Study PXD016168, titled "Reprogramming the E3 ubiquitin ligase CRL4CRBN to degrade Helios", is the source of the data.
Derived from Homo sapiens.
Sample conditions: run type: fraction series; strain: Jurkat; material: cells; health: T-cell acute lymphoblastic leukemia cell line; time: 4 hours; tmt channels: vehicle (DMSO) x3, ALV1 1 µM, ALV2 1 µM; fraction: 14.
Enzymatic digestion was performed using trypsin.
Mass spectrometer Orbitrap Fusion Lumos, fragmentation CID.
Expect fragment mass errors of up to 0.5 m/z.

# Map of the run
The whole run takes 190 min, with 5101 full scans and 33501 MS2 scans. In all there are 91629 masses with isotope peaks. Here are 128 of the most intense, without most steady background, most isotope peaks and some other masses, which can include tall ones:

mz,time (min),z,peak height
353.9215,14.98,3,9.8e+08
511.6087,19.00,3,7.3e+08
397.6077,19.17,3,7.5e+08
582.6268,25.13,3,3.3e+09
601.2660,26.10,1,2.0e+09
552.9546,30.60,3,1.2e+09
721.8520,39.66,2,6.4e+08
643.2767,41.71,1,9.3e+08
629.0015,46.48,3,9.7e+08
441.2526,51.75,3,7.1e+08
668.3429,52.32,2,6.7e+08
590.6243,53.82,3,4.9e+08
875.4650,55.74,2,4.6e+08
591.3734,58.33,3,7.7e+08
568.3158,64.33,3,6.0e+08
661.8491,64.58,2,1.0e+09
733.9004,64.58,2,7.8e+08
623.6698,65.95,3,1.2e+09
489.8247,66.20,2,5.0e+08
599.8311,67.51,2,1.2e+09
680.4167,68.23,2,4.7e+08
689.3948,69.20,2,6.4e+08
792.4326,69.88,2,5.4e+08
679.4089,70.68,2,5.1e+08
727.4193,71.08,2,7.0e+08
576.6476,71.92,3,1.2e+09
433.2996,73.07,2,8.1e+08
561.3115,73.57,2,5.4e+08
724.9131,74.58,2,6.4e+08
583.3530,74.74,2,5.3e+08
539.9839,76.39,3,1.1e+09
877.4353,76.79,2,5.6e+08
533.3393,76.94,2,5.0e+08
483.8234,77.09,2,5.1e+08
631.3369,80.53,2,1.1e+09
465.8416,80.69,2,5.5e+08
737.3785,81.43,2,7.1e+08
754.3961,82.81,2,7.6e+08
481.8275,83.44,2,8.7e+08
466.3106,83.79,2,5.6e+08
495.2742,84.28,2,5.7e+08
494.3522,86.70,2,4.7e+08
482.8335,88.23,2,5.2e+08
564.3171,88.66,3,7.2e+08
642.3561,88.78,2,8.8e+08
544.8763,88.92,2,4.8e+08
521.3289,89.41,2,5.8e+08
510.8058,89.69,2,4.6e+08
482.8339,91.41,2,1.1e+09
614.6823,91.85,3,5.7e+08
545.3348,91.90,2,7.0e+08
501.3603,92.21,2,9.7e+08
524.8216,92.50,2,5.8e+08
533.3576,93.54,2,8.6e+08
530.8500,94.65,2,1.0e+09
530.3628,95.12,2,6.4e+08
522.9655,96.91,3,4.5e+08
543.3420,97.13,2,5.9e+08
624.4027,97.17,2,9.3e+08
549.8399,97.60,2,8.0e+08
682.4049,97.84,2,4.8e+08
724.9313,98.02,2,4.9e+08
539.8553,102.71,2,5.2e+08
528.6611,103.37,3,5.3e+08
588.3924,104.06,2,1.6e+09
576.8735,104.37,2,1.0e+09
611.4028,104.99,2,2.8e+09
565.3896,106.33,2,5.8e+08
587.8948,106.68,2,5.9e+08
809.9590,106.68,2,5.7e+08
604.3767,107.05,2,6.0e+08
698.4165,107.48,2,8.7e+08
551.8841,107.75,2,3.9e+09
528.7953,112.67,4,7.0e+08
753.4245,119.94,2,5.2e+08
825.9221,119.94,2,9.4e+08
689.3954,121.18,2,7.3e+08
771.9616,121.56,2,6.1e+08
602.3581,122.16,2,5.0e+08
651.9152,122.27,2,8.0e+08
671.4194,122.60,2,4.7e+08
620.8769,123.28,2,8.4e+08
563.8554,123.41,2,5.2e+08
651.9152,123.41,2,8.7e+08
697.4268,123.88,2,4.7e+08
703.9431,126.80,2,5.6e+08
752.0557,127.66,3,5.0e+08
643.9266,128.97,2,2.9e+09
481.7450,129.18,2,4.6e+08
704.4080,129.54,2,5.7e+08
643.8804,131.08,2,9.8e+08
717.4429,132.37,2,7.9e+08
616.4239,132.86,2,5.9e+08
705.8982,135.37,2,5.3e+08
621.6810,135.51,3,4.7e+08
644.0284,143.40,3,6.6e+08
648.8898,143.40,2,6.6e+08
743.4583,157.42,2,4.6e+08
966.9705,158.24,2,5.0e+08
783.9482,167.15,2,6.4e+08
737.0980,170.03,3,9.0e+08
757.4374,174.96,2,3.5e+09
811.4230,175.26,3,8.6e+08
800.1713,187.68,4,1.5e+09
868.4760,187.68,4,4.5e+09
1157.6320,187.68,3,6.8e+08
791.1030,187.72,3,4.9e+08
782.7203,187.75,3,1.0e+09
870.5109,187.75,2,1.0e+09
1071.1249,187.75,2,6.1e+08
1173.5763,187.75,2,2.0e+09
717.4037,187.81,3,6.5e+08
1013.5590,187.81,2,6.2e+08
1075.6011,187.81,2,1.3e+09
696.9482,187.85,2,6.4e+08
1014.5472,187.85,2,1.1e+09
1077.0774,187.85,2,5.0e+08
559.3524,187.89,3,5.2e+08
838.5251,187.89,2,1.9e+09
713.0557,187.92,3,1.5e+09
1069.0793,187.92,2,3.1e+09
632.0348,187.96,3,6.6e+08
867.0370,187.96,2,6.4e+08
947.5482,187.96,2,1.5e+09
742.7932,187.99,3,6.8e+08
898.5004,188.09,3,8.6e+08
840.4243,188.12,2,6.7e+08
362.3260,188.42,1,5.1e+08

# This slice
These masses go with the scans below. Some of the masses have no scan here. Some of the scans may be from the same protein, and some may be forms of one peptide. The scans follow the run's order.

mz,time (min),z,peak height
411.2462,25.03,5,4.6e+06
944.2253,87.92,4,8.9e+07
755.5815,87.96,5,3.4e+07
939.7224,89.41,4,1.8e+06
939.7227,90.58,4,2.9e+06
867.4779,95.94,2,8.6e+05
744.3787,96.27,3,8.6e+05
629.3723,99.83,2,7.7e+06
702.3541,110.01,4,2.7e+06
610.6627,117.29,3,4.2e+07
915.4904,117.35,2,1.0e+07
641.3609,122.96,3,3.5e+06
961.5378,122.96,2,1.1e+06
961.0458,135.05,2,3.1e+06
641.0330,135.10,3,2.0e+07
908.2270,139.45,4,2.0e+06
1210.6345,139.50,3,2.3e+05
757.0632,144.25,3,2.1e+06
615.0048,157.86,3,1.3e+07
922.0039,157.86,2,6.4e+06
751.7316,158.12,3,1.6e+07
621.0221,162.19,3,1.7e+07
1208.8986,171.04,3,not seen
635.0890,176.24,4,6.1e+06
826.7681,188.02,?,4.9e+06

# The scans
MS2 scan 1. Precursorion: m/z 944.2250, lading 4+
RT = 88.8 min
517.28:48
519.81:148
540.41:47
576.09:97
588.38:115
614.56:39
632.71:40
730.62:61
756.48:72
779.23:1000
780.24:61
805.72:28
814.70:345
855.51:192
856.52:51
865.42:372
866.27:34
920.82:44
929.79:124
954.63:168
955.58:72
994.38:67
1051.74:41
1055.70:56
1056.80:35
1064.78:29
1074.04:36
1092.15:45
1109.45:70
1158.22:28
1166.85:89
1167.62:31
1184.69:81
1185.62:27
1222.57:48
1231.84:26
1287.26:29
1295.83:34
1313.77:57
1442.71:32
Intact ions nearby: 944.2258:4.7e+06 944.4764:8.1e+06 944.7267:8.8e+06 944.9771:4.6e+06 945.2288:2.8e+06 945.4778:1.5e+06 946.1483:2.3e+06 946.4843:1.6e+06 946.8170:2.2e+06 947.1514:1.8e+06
Proposed peptides: {"[TMT6plex]-GTEAPAVVTEEEDDDEETAPPVIAPRPDHTK[TMT6plex]": "very high, 99%"}
Source protein: Serine/threonine-protein kinase PAK 2 (PAK2, Q13177)
Interpreted peaks:
614.56 → y3
540.41 → y7^2
576.09 → y8^2
730.62 → y11^2
779.23 → y12^2
814.70 → y13^2
865.42 → y14^2
929.79 → y15^2
994.38 → y16^2
1051.74 → y17^2
1166.85 → y19^2
517.28 → b3
588.38 → b4
756.48 → b6
855.51 → b7
954.63 → b8
1055.70 → b9
1184.69 → b10
1313.77 → b11
1442.71 → b12
1074.04 → b18^2
856.52 → b7 M+1
955.58 → b8 M+1
1056.80 → b9 M+1
1185.62 → b10 M+1

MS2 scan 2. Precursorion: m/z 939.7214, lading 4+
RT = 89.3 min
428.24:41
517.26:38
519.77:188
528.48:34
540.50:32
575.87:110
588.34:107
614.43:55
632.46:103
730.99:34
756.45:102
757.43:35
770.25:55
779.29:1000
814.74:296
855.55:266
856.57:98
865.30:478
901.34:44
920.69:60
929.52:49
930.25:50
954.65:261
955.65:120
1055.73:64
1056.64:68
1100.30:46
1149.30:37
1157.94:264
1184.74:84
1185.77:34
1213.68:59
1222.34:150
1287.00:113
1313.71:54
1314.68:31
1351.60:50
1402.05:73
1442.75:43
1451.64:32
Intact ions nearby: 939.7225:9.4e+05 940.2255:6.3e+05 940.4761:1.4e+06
Proposed peptides: {"[TMT6plex]-GTEAPAVVTEEED[Dehydrated]DDEETAPPVIAPRPDHTK[TMT6plex]": "very low, 35%", "[TMT6plex]-GTEAPAVVTEEEDD[Dehydrated]DEETAPPVIAPRPDHTK[TMT6plex]": "very low, 20%", "[TMT6plex]-GTEAPAVVTEEEDDD[Dehydrated]EETAPPVIAPRPDHTK[TMT6plex]": "very low, 20%", "[TMT6plex]-GTEAPAVVTEEEDDDE[Dehydrated]ETAPPVIAPRPDHTK[TMT6plex]": "very low, 5%"}
Source protein: Serine/threonine-protein kinase PAK 2 (PAK2, Q13177), if the peptide is right
Interpreted peaks (top candidate):
614.43 → y3
540.50 → y7^2
575.87 → y8^2
632.46 → y9^2
779.29 → y12^2
814.74 → y13^2
865.30 → y14^2
929.52 → y15^2
1157.94 → y19^2
1222.34 → y20^2
1287.00 → y21^2
517.26 → b3
588.34 → b4
756.45 → b6
855.55 → b7
954.65 → b8
1055.73 → b9
1184.74 → b10
1313.71 → b11
1442.75 → b12
920.69 → y15-18^2
757.43 → b6 M+1
856.57 → b7 M+1
955.65 → b8 M+1
1185.77 → b10 M+1
1314.68 → b11 M+1

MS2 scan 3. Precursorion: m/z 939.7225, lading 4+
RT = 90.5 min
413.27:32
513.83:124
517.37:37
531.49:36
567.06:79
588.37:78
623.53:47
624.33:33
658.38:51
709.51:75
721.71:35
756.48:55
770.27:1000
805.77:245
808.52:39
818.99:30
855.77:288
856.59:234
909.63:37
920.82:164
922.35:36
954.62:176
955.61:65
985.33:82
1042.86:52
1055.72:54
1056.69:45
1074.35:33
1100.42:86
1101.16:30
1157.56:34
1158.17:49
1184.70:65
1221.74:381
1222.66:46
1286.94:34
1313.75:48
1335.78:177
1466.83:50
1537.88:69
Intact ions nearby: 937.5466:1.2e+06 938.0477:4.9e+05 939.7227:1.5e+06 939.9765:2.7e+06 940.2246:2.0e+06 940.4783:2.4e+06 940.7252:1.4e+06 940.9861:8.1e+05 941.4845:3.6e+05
Proposed peptides: {"[TMT6plex]-GTEAPAVVTEEEDDDEETAPPVIAPRPD[Dehydrated]HTK[TMT6plex]": "low, 45%", "[TMT6plex]-GTEAPAVVTEEEDDDEETAPPVIAPRPDHT[Dehydrated]K[TMT6plex]": "low, 40%"}
Source protein: Serine/threonine-protein kinase PAK 2 (PAK2, Q13177)
Interpreted peaks (top candidate):
808.52 → y5
531.49 → y7^2
567.06 → y8^2
623.53 → y9^2
770.27 → y12^2
805.77 → y13^2
920.82 → y15^2
985.33 → y16^2
1042.86 → y17^2
1100.42 → y18^2
1221.74 → y20^2
1286.94 → y21^2
517.37 → b3
588.37 → b4
756.48 → b6
954.62 → b8
1055.72 → b9
1184.70 → b10
1313.75 → b11
955.61 → b8 M+1
1056.69 → b9 M+1

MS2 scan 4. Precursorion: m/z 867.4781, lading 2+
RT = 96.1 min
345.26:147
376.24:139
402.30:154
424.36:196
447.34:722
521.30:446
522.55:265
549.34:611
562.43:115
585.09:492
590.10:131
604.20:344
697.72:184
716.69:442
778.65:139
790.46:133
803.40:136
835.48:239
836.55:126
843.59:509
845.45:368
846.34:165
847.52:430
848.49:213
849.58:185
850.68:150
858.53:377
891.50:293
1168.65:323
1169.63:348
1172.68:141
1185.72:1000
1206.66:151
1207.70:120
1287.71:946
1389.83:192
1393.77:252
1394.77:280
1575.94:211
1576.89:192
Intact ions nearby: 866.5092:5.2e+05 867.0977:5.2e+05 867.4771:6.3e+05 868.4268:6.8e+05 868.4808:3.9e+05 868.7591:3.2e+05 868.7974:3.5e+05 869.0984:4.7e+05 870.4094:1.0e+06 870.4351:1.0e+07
Proposed peptides: {"[TMT6plex]-DGFPSGTPALN[Deamidated]AK[TMT6plex]": "very high, 99%"}
Source protein: Serine/threonine-protein kinase PAK 2 (PAK2, Q13177)
Interpreted peaks:
376.24 → y1
447.34 → y2
562.43 → y3
843.59 → y6
1185.72 → y10
1389.83 → y12
345.26 → b1
402.30 → b2
549.34 → b3
790.46 → b6
891.50 → b7
1172.68 → b10
1287.71 → b11
1168.65 → y10-17
521.30 → a3
858.53 → precursor-18^2

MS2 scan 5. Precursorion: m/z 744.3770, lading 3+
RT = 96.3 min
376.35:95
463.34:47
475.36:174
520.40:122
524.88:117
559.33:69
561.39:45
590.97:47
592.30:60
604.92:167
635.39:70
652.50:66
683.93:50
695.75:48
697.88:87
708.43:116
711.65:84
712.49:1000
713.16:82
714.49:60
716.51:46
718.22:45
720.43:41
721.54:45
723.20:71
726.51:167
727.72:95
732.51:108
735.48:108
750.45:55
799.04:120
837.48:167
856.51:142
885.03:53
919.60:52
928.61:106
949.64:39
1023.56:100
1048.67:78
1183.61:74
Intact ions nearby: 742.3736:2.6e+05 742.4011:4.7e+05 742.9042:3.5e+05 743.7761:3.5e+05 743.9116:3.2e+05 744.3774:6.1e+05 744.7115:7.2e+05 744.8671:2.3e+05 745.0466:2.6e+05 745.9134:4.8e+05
Proposed peptides: {"[TMT6plex]-HTGPVLDVC[Carbamidomethyl]WSDDGSK[TMT6plex]": "very high, 99%"}
Source protein: mRNA export factor RAE1 (RAE1, P78406)
Interpreted peaks:
376.35 → y1
463.34 → y2
520.40 → y3
635.39 → y4
750.45 → y5
837.48 → y6
1023.56 → y7
1183.61 → y8
592.30 → y8^2
721.54 → b5
949.64 → b7
475.36 → b7^2
1048.67 → b8
524.88 → b8^2
604.92 → b9^2
697.88 → b10^2
799.04 → b12^2
856.51 → b13^2
885.03 → b14^2
928.61 → b15^2
919.60 → b15-18^2
732.51 → b11-18^2 or y5-18

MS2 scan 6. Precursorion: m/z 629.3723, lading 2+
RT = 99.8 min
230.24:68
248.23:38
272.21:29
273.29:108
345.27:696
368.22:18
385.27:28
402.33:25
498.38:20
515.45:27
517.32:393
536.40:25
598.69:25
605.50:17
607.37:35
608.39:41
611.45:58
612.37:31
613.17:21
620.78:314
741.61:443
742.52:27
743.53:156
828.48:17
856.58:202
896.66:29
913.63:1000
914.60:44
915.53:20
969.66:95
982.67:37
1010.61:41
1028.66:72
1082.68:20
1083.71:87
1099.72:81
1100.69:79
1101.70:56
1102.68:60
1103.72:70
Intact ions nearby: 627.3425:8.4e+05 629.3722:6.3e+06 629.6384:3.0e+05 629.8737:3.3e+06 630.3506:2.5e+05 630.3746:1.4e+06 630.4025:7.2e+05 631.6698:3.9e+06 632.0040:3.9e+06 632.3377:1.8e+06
Proposed peptides: {"[TMT6plex]-N[Deamidated]GDILLLNR": "very high, 98%"}
Source protein: DNA-directed RNA polymerase I subunit RPA1 (POLR1A, O95602)
Interpreted peaks:
515.45 → y4
741.61 → y6
913.63 → y8
345.27 → b1
517.32 → b3
743.53 → b5
969.66 → b7
1083.71 → b8
272.21 → y2-17
498.38 → y4-17
611.45 → y5-17
896.66 → y8-17
856.58 → y7 or b6
620.78 → precursor-18^2
742.52 → y6 M+1
914.60 → y8 M+1

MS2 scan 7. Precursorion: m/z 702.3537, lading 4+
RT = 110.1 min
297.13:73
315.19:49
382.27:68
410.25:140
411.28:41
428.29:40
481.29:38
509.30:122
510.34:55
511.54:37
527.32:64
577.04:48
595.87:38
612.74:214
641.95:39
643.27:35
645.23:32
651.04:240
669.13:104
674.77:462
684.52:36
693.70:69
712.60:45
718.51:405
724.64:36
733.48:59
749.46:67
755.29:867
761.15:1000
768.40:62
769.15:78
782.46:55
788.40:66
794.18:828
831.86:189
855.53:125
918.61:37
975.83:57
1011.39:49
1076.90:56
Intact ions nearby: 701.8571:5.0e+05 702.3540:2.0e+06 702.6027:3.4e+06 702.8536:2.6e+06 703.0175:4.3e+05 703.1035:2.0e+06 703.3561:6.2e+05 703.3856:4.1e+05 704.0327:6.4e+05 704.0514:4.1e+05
Proposed peptides: {"ENALVQMADGNQAQLAMSHLNGHK[TMT6plex]": "very high, 99%"}
Source protein: Polypyrimidine tract-binding protein 1 (PTBP1, P26599)
Interpreted peaks:
684.52 → y4
577.04 → y8^2
669.13 → y10^2
975.83 → y16^2
651.04 → y16^3
674.77 → y17^3
718.51 → y18^3
761.15 → y19^3
794.18 → y20^3
855.53 → y22^3
315.19 → b3
428.29 → b4
527.32 → b5
297.13 → b3-18
410.25 → b4-18
509.30 → b5-18
612.74 → y15^3 or y9^2

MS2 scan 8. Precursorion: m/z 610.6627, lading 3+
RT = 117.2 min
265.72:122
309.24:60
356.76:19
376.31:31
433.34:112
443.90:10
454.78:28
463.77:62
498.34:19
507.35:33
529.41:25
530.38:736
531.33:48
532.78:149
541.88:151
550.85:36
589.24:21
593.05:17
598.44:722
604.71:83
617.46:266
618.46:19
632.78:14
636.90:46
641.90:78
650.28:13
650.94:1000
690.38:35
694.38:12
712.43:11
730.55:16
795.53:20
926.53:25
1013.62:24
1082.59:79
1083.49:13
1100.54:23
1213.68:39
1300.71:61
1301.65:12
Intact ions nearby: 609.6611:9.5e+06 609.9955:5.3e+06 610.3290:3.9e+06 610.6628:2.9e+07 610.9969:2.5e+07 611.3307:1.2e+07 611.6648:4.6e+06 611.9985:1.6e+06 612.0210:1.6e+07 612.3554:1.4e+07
Proposed peptides: {"[TMT6plex]-SFTETMSSLSPGK[TMT6plex]": "very high, 99%"}
Source protein: MYG1 exonuclease (MYG1, Q9HB07)
Interpreted peaks:
376.31 → y1
433.34 → y2
530.38 → y3
265.72 → y3^2
617.46 → y4
309.24 → y4^2
730.55 → y5
694.38 → b4
795.53 → b5
926.53 → b6
463.77 → b6^2
1013.62 → b7
507.35 → b7^2
1100.54 → b8
550.85 → b8^2
1213.68 → b9
1300.71 → b10
650.94 → b10^2
454.78 → b6-18^2
1082.59 → b8-18
541.88 → b8-18^2
598.44 → b9-18^2
641.90 → b10-18^2
690.38 → b11-18^2
604.71 → precursor-18^3
531.33 → y3 M+1
618.46 → y4 M+1
1083.49 → b8-18 M+1
1301.65 → b10 M+1

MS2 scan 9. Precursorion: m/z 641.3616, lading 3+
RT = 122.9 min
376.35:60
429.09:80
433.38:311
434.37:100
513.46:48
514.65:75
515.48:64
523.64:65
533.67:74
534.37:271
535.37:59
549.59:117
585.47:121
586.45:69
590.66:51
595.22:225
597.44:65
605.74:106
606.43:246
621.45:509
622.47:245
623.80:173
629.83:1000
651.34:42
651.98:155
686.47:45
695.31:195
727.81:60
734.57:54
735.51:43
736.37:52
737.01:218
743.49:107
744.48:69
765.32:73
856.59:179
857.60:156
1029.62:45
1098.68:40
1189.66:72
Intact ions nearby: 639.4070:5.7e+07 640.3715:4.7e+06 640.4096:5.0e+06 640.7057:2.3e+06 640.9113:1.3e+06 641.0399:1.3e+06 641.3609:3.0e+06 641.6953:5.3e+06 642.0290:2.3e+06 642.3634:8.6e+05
Proposed peptides: {"[TMT6plex]-GIITEIN[Deamidated]GC[Carbamidomethyl]ISTGK[TMT6plex]": "high, 90%"}
Source protein: Serine/threonine-protein kinase RIO1 (RIOK1, Q9BRS2)
Interpreted peaks:
376.35 → y1
433.38 → y2
534.37 → y3
621.45 → y4
734.57 → y5
590.66 → y9^2
513.46 → b3
743.49 → b5
856.59 → b6
595.22 → b9^2
651.34 → b10^2
695.31 → b11^2
434.37 → y2 M+1
535.37 → y3 M+1
622.47 → y4 M+1

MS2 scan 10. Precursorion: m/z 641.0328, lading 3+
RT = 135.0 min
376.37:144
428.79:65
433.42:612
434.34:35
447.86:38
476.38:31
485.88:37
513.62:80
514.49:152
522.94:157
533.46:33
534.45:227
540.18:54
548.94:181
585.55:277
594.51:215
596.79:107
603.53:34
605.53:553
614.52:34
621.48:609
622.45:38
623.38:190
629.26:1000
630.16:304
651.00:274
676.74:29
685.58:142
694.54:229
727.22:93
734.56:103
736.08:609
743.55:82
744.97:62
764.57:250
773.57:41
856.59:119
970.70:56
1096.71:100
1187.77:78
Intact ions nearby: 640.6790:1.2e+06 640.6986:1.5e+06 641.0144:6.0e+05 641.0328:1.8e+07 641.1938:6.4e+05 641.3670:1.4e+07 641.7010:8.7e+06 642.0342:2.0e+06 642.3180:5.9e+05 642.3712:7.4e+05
Compared with scan 9, the neutral mass is about 0.99 Da lighter. Recurring here: scan 9's b5, b6, b10^2, y1, y2, y3, y4 and y5.
Proposed peptides: {"[TMT6plex]-GIITEINGC[Carbamidomethyl]ISTGK[TMT6plex]": "very high, 99%"}
Source protein: Serine/threonine-protein kinase RIO1 (RIOK1, Q9BRS2)
Interpreted peaks:
376.37 → y1
433.42 → y2
534.45 → y3
621.48 → y4
734.56 → y5
447.86 → y6^2
476.38 → y7^2
533.46 → y8^2
614.52 → b4
743.55 → b5
856.59 → b6
970.70 → b7
485.88 → b7^2
514.49 → b8^2
1187.77 → b9
594.51 → b9^2
651.00 → b10^2
694.54 → b11^2
744.97 → b12^2
773.57 → b13^2
603.53 → y4-18
585.55 → b9-18^2
685.58 → b11-18^2
736.08 → b12-18^2
764.57 → b13-18^2
434.34 → y2 M+1
622.45 → y4 M+1

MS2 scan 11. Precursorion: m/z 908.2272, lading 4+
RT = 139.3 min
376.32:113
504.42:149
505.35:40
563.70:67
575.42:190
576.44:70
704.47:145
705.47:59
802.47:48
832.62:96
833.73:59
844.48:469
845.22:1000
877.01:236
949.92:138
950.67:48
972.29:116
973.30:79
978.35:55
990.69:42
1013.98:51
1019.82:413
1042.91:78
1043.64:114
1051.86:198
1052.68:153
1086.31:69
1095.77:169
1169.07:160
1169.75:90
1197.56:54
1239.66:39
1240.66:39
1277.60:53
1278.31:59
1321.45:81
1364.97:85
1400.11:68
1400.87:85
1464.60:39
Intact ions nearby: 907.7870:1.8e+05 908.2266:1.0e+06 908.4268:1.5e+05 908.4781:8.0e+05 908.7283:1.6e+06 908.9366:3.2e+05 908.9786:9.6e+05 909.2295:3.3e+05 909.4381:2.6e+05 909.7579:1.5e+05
Proposed peptides: {"[TMT6plex]-SQSNGVLATENK[TMT6plex]PLGFSFGC[Carbamidomethyl]SSAQEAQK[TMT6plex]": "very high, 99%"}
Source protein: Lysine-specific demethylase 3B (KDM3B, Q7LBC6)
Interpreted peaks:
376.32 → y1
504.42 → y2
575.42 → y3
704.47 → y4
832.62 → y5
990.69 → y7
972.29 → y16^2
1464.60 → y23^2
802.47 → b6
844.48 → b12^2
949.92 → b14^2
978.35 → b15^2
1051.86 → b16^2
1169.07 → b18^2
1277.60 → y10-17
1086.31 → b17-18^2
505.35 → y2 M+1
576.44 → y3 M+1
705.47 → y4 M+1
833.73 → y5 M+1

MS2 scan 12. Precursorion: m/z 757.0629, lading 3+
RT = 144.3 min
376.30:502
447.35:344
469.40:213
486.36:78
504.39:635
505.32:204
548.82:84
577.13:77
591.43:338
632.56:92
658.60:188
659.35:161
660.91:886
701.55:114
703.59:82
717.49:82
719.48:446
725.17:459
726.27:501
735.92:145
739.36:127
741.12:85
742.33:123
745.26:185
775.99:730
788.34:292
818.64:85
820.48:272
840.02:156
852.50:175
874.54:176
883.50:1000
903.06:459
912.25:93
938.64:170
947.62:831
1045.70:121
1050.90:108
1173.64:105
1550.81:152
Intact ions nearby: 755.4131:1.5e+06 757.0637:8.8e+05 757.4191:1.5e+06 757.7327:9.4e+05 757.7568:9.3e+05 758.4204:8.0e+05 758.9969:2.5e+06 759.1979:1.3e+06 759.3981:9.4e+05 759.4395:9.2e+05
Proposed peptides: {"[TMT6plex]-QFPENSLQM[Oxidation]MVQSGAK[TMT6plex]": "high, 95%"}
Source protein: DNA-directed RNA polymerase I subunit RPA1 (POLR1A, O95602)
Interpreted peaks:
376.30 → y1
447.35 → y2
504.39 → y3
591.43 → y4
719.48 → y5
818.64 → y6
548.82 → y8^2
1045.70 → b7
1173.64 → b8
660.91 → b9^2
726.27 → b10^2
1550.81 → b11
775.99 → b11^2
840.02 → b12^2
912.25 → b14^2
947.62 → b15^2
486.36 → y3-18
701.55 → y5-18
717.49 → b10-18^2
903.06 → b14-18^2
938.64 → b15-18^2

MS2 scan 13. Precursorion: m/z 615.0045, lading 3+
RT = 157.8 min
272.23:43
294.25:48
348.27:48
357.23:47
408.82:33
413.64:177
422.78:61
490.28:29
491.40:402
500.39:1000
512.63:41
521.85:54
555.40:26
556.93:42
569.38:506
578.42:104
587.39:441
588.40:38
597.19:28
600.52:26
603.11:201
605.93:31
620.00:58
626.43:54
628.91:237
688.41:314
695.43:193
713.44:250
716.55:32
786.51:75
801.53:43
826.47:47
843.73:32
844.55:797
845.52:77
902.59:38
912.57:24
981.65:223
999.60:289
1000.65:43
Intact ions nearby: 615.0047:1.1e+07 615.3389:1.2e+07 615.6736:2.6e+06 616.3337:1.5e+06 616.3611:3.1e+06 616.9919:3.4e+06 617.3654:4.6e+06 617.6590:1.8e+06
Proposed peptides: {"[TMT6plex]-VPAESMPTLTPAFPR": "very high, 99%"}
Source protein: Lysine-specific demethylase 3B (KDM3B, Q7LBC6)
Interpreted peaks:
272.23 → y2
490.28 → y4
587.39 → y5
294.25 → y5^2
688.41 → y6
801.53 → y7
902.59 → y8
999.60 → y9
500.39 → y9^2
626.43 → b4
713.44 → b5
844.55 → b6
521.85 → b8^2
578.42 → b9^2
628.91 → b10^2
786.51 → b13^2
981.65 → y9-18
491.40 → y9-18^2
695.43 → b5-18
620.00 → b10-18^2
569.38 → y5-18 or b9-18^2
588.40 → y5 M+1
845.52 → b6 M+1
1000.65 → y9 M+1

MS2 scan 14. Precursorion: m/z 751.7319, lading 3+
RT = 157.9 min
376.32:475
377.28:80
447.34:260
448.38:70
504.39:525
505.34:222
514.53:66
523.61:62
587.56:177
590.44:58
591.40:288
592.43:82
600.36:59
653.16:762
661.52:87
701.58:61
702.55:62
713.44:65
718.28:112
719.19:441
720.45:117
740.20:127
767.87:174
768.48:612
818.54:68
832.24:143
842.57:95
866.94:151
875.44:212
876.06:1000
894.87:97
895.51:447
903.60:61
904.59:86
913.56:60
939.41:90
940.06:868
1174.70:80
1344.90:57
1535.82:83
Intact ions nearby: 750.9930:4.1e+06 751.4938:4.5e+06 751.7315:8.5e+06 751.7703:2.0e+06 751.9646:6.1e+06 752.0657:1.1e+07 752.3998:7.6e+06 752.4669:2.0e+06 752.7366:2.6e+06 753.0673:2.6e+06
Compared with scan 12, the neutral mass is about 15.99 Da lighter. Recurring here: scan 12's y1, y2, y3, y4 and y6. Moved by the same mass, divided by the ion's charge: scan 12's b9^2 to 653.16, b10^2 to 718.28, b11^2 to 767.87, b12^2 to 832.24.
Proposed peptides: {"[TMT6plex]-QFPENSLQMMVQSGAK[TMT6plex]": "very high, 99%"}
Source protein: DNA-directed RNA polymerase I subunit RPA1 (POLR1A, O95602)
Interpreted peaks:
376.32 → y1
447.34 → y2
504.39 → y3
591.40 → y4
818.54 → y6
661.52 → y10^2
587.56 → b8^2
653.16 → b9^2
718.28 → b10^2
767.87 → b11^2
832.24 → b12^2
701.58 → y5-18
702.55 → y5-17
713.44 → b4-18
894.87 → b14-18^2
875.44 → b13^2 or y14^2
939.41 → b15^2 or y15-18^2
377.28 → y1 M+1
448.38 → y2 M+1
592.43 → y4 M+1

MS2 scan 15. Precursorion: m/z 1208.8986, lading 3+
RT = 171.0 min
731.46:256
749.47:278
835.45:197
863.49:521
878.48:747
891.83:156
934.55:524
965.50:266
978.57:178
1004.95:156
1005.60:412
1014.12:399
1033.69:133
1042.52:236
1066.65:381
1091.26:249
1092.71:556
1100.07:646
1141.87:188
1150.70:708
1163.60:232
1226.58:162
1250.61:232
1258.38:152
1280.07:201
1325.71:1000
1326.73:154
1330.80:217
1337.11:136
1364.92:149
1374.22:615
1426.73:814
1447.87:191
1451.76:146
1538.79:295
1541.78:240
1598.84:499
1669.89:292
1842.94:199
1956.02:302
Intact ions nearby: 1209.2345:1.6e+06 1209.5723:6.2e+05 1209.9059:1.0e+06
Proposed peptides: {"[TMT6plex]-GSDELFSTC[Carbamidomethyl]VTN[Deamidated]GPFIMSSNSASAANGNDSK[TMT6plex]": "very high, 98%"}
Source protein: Polypyrimidine tract-binding protein 1 (PTBP1, P26599)
Interpreted peaks:
749.47 → y5
863.49 → y6
934.55 → y7
1005.60 → y8
1092.71 → y9
1163.60 → y10
1250.61 → y11
1451.76 → y13
1538.79 → y14
835.45 → y15^2
891.83 → y16^2
1014.12 → y18^2
1042.52 → y19^2
1100.07 → y20^2
1150.70 → y21^2
1280.07 → y23^2
1330.80 → y24^2
1374.22 → y25^2
1447.87 → y26^2
731.46 → b5
878.48 → b6
1066.65 → b8
1226.58 → b9
1325.71 → b10
1426.73 → b11
1541.78 → b12
1598.84 → b13
1842.94 → b15
1956.02 → b16
978.57 → b16^2
1033.69 → y19-18^2
1091.26 → y20-18^2
1258.38 → b22-18^2
1337.11 → b24-18^2
965.50 → b7 or y17^2
1669.89 → y15 or y30^2
1326.73 → b10 M+1

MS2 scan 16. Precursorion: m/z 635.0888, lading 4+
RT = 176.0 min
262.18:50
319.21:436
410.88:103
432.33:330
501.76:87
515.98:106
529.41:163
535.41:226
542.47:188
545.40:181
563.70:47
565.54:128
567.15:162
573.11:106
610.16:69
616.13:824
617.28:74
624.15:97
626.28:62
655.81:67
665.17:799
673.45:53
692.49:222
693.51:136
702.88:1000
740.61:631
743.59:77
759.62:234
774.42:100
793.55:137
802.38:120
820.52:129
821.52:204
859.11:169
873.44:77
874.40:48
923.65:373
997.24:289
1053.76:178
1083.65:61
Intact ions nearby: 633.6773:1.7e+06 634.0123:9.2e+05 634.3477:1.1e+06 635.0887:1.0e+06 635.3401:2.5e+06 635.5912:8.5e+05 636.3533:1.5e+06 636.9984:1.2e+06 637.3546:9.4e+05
Proposed peptides: {"[TMT6plex]-LHPEVHGPYQDTLEFLLGSR": "high, 90%"}
Source protein: FERM, ARHGEF and pleckstrin domain-containing protein 2 (FARP2, O94887)
Interpreted peaks:
262.18 → y2
319.21 → y3
432.33 → y4
545.40 → y5
692.49 → y6
821.52 → y7
501.76 → b11^3
802.38 → b12^2
535.41 → b12^3
859.11 → b13^2
923.65 → b14^2
616.13 → b14^3
997.24 → b15^2
665.17 → b15^3
1053.76 → b16^2
702.88 → b16^3
740.61 → b17^3
759.62 → b18^3
793.55 → b12-18^2

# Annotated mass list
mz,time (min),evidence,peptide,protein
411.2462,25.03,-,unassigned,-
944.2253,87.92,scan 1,[TMT6plex]-GTEAPAVVTEEEDDDEETAPPVIAPRPDHTK[TMT6plex],PAK2
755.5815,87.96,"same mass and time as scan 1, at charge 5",[TMT6plex]-GTEAPAVVTEEEDDDEETAPPVIAPRPDHTK[TMT6plex],PAK2
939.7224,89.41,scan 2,[TMT6plex]-GTEAPAVVTEEED[Dehydrated]DDEETAPPVIAPRPDHTK[TMT6plex] (only a guess),"PAK2, if the peptide is right"
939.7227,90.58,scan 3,[TMT6plex]-GTEAPAVVTEEEDDDEETAPPVIAPRPD[Dehydrated]HTK[TMT6plex] (site uncertain),PAK2
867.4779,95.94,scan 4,[TMT6plex]-DGFPSGTPALN[Deamidated]AK[TMT6plex],PAK2
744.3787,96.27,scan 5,[TMT6plex]-HTGPVLDVC[Carbamidomethyl]WSDDGSK[TMT6plex],RAE1
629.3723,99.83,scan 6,[TMT6plex]-N[Deamidated]GDILLLNR,POLR1A
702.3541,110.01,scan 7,ENALVQMADGNQAQLAMSHLNGHK[TMT6plex],PTBP1
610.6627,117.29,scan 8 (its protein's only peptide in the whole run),[TMT6plex]-SFTETMSSLSPGK[TMT6plex],MYG1 (rests on one peptide)
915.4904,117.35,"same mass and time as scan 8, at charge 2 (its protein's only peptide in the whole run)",[TMT6plex]-SFTETMSSLSPGK[TMT6plex],MYG1 (rests on one peptide)
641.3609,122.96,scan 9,[TMT6plex]-GIITEIN[Deamidated]GC[Carbamidomethyl]ISTGK[TMT6plex],RIOK1
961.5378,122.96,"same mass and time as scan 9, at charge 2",[TMT6plex]-GIITEIN[Deamidated]GC[Carbamidomethyl]ISTGK[TMT6plex],RIOK1
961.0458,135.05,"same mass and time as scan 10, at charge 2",[TMT6plex]-GIITEINGC[Carbamidomethyl]ISTGK[TMT6plex],RIOK1
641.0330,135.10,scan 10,[TMT6plex]-GIITEINGC[Carbamidomethyl]ISTGK[TMT6plex],RIOK1
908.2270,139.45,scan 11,[TMT6plex]-SQSNGVLATENK[TMT6plex]PLGFSFGC[Carbamidomethyl]SSAQEAQK[TMT6plex],KDM3B
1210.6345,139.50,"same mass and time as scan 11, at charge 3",[TMT6plex]-SQSNGVLATENK[TMT6plex]PLGFSFGC[Carbamidomethyl]SSAQEAQK[TMT6plex],KDM3B
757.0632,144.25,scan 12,[TMT6plex]-QFPENSLQM[Oxidation]MVQSGAK[TMT6plex],POLR1A
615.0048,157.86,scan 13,[TMT6plex]-VPAESMPTLTPAFPR,KDM3B
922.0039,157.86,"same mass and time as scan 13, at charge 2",[TMT6plex]-VPAESMPTLTPAFPR,KDM3B
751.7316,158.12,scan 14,[TMT6plex]-QFPENSLQMMVQSGAK[TMT6plex],POLR1A
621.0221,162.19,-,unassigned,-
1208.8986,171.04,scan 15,[TMT6plex]-GSDELFSTC[Carbamidomethyl]VTN[Deamidated]GPFIMSSNSASAANGNDSK[TMT6plex],PTBP1
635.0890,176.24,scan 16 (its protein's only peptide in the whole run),[TMT6plex]-LHPEVHGPYQDTLEFLLGSR,FARP2 (rests on one peptide)
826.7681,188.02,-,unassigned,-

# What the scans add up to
- Scans 1, 3 and 4: 2 peptides of Serine/threonine-protein kinase PAK 2 (PAK2, Q13177). These scans cover residues 148-191 of its 524 residues. Scan 2 may belong here too.
- Scans 6, 12 and 14: 2 peptides of DNA-directed RNA polymerase I subunit RPA1 (POLR1A, O95602). These scans cover residues 544-552 and 888-903 of its 1720 residues.
- Scans 7 and 15: 2 peptides of Polypyrimidine tract-binding protein 1 (PTBP1, P26599). These scans cover residues 15-45 and 401-424 of its 557 residues.
- Scans 11 and 13: 2 peptides of Lysine-specific demethylase 3B (KDM3B, Q7LBC6). These scans cover residues 490-517 and 593-607 of its 1761 residues.